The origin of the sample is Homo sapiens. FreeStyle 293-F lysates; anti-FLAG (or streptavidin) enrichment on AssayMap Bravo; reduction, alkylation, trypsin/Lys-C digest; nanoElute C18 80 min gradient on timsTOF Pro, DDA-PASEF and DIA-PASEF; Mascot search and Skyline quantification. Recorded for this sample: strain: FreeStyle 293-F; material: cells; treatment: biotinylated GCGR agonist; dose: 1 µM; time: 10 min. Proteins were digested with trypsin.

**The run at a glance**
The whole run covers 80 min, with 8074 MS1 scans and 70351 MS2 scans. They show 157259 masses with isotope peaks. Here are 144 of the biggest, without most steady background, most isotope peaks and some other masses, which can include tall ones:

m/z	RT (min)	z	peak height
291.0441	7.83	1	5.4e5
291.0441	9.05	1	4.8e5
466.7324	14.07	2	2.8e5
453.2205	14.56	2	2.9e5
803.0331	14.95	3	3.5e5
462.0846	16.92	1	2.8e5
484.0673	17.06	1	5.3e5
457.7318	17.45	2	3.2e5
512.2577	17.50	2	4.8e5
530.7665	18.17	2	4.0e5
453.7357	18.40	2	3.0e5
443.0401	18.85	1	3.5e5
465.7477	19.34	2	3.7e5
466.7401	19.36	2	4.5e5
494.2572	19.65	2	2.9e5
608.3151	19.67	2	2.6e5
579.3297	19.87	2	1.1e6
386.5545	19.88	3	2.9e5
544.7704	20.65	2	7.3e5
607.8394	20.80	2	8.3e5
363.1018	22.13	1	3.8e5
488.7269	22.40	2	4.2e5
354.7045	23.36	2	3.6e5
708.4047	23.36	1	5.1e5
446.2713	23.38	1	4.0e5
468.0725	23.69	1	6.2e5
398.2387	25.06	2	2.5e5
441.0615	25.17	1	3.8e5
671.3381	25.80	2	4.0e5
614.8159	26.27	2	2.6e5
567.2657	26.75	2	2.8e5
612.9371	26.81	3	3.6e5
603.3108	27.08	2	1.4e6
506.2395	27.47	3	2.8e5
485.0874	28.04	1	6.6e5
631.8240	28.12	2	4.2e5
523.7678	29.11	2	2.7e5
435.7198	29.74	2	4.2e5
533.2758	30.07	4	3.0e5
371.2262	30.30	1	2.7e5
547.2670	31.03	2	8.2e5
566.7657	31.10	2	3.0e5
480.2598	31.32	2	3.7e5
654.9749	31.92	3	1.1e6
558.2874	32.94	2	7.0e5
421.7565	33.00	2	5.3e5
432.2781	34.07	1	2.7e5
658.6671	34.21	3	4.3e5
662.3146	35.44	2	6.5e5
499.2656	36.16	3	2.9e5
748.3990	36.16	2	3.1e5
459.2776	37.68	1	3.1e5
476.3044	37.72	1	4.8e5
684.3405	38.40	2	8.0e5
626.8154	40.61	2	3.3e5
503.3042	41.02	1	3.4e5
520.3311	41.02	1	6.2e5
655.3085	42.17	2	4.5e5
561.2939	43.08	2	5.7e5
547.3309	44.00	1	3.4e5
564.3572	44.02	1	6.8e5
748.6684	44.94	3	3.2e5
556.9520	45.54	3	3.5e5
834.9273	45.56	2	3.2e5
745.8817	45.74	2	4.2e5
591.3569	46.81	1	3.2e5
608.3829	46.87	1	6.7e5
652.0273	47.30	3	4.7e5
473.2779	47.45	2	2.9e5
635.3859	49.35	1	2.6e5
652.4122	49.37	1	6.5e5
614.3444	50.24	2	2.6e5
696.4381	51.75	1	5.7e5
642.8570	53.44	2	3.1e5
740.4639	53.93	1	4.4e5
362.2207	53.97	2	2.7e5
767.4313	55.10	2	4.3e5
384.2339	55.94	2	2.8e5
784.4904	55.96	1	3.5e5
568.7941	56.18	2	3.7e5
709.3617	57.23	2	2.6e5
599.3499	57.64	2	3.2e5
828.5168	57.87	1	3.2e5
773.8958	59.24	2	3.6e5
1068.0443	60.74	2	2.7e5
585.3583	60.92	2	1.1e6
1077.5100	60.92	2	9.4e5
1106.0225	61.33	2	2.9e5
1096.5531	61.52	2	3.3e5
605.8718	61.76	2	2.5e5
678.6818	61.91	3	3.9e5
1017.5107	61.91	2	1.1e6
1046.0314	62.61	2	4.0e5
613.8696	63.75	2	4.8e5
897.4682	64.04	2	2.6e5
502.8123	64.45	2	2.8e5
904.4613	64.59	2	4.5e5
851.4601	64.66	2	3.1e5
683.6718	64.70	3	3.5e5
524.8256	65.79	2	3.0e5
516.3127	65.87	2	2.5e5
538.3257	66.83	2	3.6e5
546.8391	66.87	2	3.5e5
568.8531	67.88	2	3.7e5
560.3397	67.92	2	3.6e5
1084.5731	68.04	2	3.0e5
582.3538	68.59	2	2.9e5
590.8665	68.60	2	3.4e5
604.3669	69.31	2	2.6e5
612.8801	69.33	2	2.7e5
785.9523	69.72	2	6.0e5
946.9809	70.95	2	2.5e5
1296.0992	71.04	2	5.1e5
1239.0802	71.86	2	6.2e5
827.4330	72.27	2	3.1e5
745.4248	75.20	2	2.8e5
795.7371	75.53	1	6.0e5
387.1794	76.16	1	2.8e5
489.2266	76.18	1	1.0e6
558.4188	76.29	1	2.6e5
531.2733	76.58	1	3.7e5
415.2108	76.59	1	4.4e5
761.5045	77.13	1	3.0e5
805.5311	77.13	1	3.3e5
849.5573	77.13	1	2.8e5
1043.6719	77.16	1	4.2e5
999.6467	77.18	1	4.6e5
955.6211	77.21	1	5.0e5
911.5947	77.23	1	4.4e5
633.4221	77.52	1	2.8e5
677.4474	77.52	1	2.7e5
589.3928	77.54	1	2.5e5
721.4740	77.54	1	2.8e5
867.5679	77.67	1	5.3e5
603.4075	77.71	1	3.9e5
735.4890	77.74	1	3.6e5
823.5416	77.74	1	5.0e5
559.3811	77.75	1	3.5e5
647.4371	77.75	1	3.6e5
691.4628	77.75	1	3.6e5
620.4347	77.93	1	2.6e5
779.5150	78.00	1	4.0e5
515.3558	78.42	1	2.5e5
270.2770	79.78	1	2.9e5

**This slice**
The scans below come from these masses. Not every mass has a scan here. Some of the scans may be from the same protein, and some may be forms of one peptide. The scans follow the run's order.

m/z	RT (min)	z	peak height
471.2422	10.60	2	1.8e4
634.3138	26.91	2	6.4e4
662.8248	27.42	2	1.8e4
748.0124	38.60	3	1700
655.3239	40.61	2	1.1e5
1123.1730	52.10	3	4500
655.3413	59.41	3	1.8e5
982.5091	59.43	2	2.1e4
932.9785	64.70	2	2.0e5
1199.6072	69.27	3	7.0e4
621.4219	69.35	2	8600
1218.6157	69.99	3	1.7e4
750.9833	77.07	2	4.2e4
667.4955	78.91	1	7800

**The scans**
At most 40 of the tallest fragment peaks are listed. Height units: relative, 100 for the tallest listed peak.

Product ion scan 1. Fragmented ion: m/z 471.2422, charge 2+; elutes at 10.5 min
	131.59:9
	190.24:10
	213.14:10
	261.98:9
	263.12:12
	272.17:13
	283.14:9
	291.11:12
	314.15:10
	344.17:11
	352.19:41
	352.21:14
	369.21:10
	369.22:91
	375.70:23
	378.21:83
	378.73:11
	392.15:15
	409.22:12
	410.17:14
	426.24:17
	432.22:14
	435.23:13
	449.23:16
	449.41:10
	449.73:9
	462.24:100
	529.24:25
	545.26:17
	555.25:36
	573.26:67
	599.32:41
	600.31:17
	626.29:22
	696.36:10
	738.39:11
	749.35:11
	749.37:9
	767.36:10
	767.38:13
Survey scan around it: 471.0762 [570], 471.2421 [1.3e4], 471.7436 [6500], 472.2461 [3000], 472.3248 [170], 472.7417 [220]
Proposed peptide: [+57.0215]-ERETPPR, leaning; alternatively E[+57.0215]RETPPR, doubtful
From: Splicing factor, proline- and glutamine-rich (SFPQ, P23246)
Fragment assignments under the best match:
ion	m/z
y2+	272.17
y3-NH3+	352.19
y6-H2O++	369.21
y3+	369.22
y6++	378.21
p-H2O++	462.24
b4-H2O+	555.25
b4+	573.26
y5+	599.32
y6-NH3+	738.39
b6-H2O+	749.35
b6+	767.38

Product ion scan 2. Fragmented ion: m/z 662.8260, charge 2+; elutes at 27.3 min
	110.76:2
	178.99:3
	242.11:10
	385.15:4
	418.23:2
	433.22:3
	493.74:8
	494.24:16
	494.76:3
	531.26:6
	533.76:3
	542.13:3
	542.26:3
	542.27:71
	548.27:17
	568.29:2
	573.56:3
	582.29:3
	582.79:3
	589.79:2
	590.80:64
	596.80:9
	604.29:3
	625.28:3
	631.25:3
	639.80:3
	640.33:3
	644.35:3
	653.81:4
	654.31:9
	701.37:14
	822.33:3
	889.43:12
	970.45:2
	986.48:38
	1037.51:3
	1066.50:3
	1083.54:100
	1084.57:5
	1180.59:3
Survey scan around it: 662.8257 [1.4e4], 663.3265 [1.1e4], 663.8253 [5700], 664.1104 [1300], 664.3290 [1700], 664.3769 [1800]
Proposed peptide: [+57.0215]-SPPPGMGLNQNR, leaning
From: Splicing factor, proline- and glutamine-rich (SFPQ, P23246), if the peptide is right
Fragment assignments:
ion	m/z
b2+	242.11
y9++	493.74
y4+	531.26
y10-NH3++	533.76
y10++	542.27
y11++	590.80
y5+	644.35
p-H2O++	653.81
p-NH3++	654.31
y6+	701.37
y8+	889.43
y9+	986.48
y10-NH3+	1066.50
y10+	1083.54
y11+	1180.59

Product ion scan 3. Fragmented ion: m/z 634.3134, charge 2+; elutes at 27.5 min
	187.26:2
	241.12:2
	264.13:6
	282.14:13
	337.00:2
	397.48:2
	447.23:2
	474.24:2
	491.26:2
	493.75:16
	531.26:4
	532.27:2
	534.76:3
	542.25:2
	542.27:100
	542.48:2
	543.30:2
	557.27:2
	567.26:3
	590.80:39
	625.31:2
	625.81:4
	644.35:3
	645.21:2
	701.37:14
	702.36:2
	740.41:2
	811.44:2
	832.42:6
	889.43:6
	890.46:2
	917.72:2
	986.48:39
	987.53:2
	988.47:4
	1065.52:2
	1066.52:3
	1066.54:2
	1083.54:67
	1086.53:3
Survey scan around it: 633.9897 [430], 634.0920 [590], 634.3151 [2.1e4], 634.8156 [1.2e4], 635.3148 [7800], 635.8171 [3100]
Proposed peptide: SPPPGMGLNQNR, confident
From: Splicing factor, proline- and glutamine-rich (SFPQ, P23246)
Fragment assignments:
ion	m/z
b3-H2O+	264.13
b3+	282.14
y9++	493.75
y4+	531.26
y10++	542.27
b6+	567.26
y11++	590.80
p-H2O++	625.31
p-NH3++	625.81
y5+	644.35
y6+	701.37
y7+	832.42
y8+	889.43
y9+	986.48
y10-NH3+	1066.52
y10+	1083.54

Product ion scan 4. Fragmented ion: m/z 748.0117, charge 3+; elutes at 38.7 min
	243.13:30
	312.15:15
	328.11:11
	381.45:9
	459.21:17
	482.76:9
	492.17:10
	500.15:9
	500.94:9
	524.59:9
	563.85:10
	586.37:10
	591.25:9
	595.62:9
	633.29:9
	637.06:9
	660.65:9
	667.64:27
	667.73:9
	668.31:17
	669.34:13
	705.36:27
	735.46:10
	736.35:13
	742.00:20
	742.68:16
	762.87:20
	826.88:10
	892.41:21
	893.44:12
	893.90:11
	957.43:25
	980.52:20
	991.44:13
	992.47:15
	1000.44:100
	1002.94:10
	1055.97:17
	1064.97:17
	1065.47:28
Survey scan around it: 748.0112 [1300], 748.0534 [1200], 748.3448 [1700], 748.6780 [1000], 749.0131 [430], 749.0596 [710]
Proposed peptide: LESEMEDAYH[+57.0215]EHQANLLR, doubtful
From: Splicing factor, proline- and glutamine-rich (SFPQ, P23246), if the peptide is right
Fragment assignments:
ion	m/z
b2+	243.13
b3-H2O+	312.15
b4+	459.21
y5+	586.37
y10++	669.34
p-H2O+++	742.00
y13++	826.88
y14++	892.41
y8+	980.52
y16-H2O++	991.44
y16++	1000.44
y17-H2O++	1055.97
y17++	1064.97
y17++ M+1	1065.47

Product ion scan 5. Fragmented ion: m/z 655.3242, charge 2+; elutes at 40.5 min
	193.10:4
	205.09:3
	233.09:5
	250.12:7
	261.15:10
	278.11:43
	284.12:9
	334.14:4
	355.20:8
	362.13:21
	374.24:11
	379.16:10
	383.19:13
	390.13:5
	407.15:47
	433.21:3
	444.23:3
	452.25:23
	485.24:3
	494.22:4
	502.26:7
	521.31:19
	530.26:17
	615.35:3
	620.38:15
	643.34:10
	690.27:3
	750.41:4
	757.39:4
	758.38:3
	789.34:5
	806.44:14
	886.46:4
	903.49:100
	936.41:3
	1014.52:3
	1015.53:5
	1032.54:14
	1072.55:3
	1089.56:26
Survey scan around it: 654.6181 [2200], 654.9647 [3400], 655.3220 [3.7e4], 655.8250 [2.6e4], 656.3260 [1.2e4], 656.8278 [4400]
Proposed peptide: [+57.0215]-YGEPGEVFINK, fairly confident
From: Splicing factor, proline- and glutamine-rich (SFPQ, P23246)
Fragment assignments:
ion	m/z
a1+	193.10
a2+	250.12
y2+	261.15
b2+	278.11
int. GEP	284.12
y3+	374.24
a3+	379.16
int. PGEV	383.19
b3+	407.15
int. GEVF	433.21
y8++	452.25
y4+	521.31
int. PGEVF	530.26
y5+	620.38
int. PGEVFI	643.34
b6+	690.27
b7+	789.34
y7+	806.44
y8-NH3+	886.46
y8+	903.49
b8+	936.41
y9-H2O+	1014.52
y9+	1032.54
y10+	1089.56

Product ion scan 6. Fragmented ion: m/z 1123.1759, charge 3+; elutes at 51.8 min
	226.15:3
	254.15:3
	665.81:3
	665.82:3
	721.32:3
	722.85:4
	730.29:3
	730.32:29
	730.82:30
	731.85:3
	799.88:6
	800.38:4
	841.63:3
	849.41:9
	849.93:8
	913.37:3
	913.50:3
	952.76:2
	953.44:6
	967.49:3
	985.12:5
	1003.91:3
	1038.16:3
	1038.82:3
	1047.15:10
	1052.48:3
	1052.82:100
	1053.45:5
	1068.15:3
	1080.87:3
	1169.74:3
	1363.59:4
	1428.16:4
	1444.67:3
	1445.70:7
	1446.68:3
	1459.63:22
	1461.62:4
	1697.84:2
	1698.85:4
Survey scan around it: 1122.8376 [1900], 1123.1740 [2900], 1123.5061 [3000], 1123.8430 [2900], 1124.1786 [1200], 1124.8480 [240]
Proposed peptide: no confident match

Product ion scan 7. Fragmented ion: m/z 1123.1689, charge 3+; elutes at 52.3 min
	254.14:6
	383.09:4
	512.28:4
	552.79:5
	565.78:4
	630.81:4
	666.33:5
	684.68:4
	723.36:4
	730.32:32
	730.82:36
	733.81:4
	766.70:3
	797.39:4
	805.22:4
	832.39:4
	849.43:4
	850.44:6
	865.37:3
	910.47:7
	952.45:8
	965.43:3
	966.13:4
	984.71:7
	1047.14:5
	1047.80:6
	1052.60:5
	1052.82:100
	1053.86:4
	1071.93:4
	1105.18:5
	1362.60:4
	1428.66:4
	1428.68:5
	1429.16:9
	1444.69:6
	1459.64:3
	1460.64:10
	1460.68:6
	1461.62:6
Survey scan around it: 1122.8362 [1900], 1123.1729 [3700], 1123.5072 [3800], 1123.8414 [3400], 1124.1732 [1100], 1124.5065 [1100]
Proposed peptide: no reliable match

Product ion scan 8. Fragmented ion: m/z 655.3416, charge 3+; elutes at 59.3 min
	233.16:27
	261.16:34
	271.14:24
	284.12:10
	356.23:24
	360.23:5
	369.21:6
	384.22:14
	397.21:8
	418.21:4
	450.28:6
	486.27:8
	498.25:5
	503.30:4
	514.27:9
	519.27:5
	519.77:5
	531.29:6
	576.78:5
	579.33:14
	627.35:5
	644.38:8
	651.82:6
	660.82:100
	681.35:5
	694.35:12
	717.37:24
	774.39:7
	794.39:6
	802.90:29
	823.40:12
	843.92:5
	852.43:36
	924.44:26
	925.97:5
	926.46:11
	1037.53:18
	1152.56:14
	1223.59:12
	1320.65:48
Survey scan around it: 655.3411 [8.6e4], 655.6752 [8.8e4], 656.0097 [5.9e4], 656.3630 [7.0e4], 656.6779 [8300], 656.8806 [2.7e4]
Proposed peptide: LFVGNLPADITEDEFKR, confident
From: Splicing factor, proline- and glutamine-rich (SFPQ, P23246)
Fragment assignments:
ion	m/z
a2+	233.16
b2+	261.16
int. VGN	271.14
int. PAD	284.12
b3+	360.23
int. VGNL	384.22
int. LPAD	397.21
int. FVGN	418.21
y3+	450.28
int. PADIT	498.25
a5+	503.30
b5-NH3+	514.27
y8++	519.27
y8++ M+1	519.77
b5+	531.29
y9++	576.78
y4+	579.33
b6-NH3+	627.35
b6+	644.38
y11-H2O++	651.82
y11++	660.82
y5+	694.35
y12++	717.37
y13++	774.39
y14-NH3++	794.39
y14++	802.90
y6+	823.40
y15-NH3++	843.92
y15++	852.43
y7+	924.44
y16++	925.97
y16++ M+1	926.46
y8+	1037.53
y9+	1152.56
y10+	1223.59
y11+	1320.65

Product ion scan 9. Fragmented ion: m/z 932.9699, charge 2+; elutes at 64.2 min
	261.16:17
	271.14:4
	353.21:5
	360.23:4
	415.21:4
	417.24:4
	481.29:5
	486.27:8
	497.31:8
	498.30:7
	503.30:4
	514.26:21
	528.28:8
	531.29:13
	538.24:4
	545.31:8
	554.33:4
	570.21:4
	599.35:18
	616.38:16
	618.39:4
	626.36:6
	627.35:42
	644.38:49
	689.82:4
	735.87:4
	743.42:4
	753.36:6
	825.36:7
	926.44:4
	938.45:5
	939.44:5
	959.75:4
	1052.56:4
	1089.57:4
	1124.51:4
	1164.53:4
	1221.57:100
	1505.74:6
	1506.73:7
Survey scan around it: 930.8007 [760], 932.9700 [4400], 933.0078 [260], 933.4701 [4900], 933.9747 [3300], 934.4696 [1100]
Against scan 8, this peptide measures about 99.08 Da lighter. Shared peaks include that scan's b2+, b3+, b5+ and b6+. Moved by the same mass, divided by the ion's charge: that scan's y7+ to 825.36 (y6+ here), y8+ to 938.45 (y7+ here), y10+ to 1124.51 (y9+ here), y11+ to 1221.57 (y10+ here), y14++ to 753.36 (y13++ here).
Proposed peptide: LFVGNLPADITE[+57.0215]DEFK, tentative; alternatively LFVGNLPADITEDE[+57.0215]FK, doubtful; alternatively LFVGNLPADITED[+57.0215]EFK, doubtful
From: Splicing factor, proline- and glutamine-rich (SFPQ, P23246), if the peptide is right
Fragment assignments under the best match:
ion	m/z
b2+	261.16
b3+	360.23
b4+	417.24
a5+	503.30
b5-NH3+	514.26
b5+	531.29
y4+	538.24
a6+	616.38
b6-H2O+	626.36
b6-NH3+	627.35
b6+	644.38
y13++	753.36
y6+	825.36
y7+	938.45
y9+	1124.51
y10+	1221.57
y13+	1505.74

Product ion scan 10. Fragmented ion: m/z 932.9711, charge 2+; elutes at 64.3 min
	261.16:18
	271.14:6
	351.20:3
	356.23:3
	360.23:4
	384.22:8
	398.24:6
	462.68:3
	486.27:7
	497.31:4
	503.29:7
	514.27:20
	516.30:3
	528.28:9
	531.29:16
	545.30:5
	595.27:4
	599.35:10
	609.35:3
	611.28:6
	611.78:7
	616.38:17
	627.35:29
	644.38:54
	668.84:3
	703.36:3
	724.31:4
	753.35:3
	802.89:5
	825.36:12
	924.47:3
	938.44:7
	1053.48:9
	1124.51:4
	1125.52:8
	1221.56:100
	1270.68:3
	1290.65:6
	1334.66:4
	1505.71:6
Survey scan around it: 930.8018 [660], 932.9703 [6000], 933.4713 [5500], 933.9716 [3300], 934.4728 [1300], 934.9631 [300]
Proposed peptide: LFVGNLPADITEDE[+57.0215]FK, doubtful; alternatively LFVGNLPADITED[+57.0215]EFK, doubtful; alternatively LFVGNLPADITEDEFK[+57.0215], doubtful
From: Splicing factor, proline- and glutamine-rich (SFPQ, P23246), if the peptide is right
Fragment assignments under the best match:
ion	m/z
b2+	261.16
int. VGN	271.14
b3+	360.23
int. VGNL	384.22
a5+	503.29
b5-NH3+	514.27
b5+	531.29
y4+	595.27
y10++	611.28
y10++ M+1	611.78
a6+	616.38
b6-NH3+	627.35
b6+	644.38
y5+	724.31
y13++	753.35
y14++	802.89
y6+	825.36
p-NH3++	924.47
y7+	938.44
y8+	1053.48
y9+	1124.51
y10+	1221.56
b12+	1270.68
y11+	1334.66
y13+	1505.71

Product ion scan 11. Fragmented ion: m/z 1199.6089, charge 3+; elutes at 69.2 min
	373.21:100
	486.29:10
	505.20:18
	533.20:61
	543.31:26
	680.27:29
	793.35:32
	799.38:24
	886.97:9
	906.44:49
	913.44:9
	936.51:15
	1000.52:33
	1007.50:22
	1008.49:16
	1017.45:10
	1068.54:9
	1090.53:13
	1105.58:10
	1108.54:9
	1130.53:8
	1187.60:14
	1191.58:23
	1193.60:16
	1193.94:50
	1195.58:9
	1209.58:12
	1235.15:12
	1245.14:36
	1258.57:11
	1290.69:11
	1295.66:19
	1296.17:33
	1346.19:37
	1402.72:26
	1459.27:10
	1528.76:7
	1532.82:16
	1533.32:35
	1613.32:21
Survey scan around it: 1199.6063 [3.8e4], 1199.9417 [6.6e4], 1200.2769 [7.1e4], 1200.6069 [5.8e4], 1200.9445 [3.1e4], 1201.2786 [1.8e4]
Proposed peptide: C[+57.0215]SEGVFLLTTTPRPVIVEPLEQLDDEDGLPEK, confident
From: Splicing factor, proline- and glutamine-rich (SFPQ, P23246)
Fragment assignments:
ion	m/z
y3+	373.21
y4+	486.29
a5+	505.20
b5+	533.20
y5+	543.31
b6+	680.27
b7+	793.35
y14++	799.38
b8+	906.44
y16++	913.44
b18++	1000.52
b9+	1007.50
y9+	1017.45
b10-H2O+	1090.53
b10+	1108.54
y10+	1130.53
b11-H2O+	1191.58
p-H2O+++	1193.60
p-NH3+++	1193.94
b11+	1209.58
y22++	1245.14
y11+	1258.57
b23++	1290.69
y23++	1295.66
y23++ M+1	1296.17
y24++	1346.19
y25++	1402.72
y26++	1459.27
y27++	1532.82
y27++ M+1	1533.32

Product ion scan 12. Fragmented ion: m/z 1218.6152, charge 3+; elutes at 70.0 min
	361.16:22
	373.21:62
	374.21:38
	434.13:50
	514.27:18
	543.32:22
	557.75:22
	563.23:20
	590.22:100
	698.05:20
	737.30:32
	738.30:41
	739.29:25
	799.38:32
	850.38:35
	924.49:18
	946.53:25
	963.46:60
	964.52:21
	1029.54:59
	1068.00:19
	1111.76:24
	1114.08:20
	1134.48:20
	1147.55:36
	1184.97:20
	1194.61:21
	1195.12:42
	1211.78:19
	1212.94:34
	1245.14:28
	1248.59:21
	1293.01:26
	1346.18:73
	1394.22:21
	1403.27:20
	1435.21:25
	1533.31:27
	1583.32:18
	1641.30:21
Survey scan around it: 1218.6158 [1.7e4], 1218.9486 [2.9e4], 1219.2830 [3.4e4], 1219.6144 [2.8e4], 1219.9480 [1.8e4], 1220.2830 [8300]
Proposed peptide: [+57.0215]-C[+57.0215]SEGVFLLTTTPRPVIVEPLEQLDDEDGLPEK, tentative
From: Splicing factor, proline- and glutamine-rich (SFPQ, P23246), if the peptide is right
Fragment assignments:
ion	m/z
y3+	373.21
b3+	434.13
y5+	543.32
b5+	590.22
b6+	737.30
y14++	799.38
b7+	850.38
b8+	963.46
b17++	964.52
b10-H2O+	1147.55
y21++	1194.61
y21++ M+1	1195.12
p-NH3+++	1212.94
y22++	1245.14
b11-H2O+	1248.59
y24++	1346.18
y25-NH3++	1394.22
b29++	1641.30

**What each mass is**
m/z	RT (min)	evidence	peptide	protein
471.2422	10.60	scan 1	[+57.0215]-ERETPPR (site uncertain)	SFPQ
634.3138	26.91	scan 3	SPPPGMGLNQNR	SFPQ
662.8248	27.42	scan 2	[+57.0215]-SPPPGMGLNQNR (uncertain)	SFPQ, if the peptide is right
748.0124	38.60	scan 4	LESEMEDAYH[+57.0215]EHQANLLR (only a guess)	SFPQ, if the peptide is right
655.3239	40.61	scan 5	[+57.0215]-YGEPGEVFINK	SFPQ
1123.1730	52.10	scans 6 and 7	no label	-
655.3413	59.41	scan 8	LFVGNLPADITEDEFKR	SFPQ
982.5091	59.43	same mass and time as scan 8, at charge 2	LFVGNLPADITEDEFKR	SFPQ
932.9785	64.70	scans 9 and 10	LFVGNLPADITE[+57.0215]DEFK (uncertain)	SFPQ, if the peptide is right
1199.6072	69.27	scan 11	C[+57.0215]SEGVFLLTTTPRPVIVEPLEQLDDEDGLPEK	SFPQ
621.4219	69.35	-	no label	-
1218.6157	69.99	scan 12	[+57.0215]-C[+57.0215]SEGVFLLTTTPRPVIVEPLEQLDDEDGLPEK (only a guess)	SFPQ, if the peptide is right
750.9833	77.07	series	likely an ethoxylated polymer, in a series with steps of C2H4O	-
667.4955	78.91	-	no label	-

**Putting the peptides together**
- Scans 1, 3, 5, 8 and 11: 5 peptides of Splicing factor, proline- and glutamine-rich (SFPQ, P23246). These scans cover residues 33-44, 299-315, 320-330, 431-462 and 473-479 of its 707 residues. Scans 2, 4, 9, 10 and 12 may belong here too.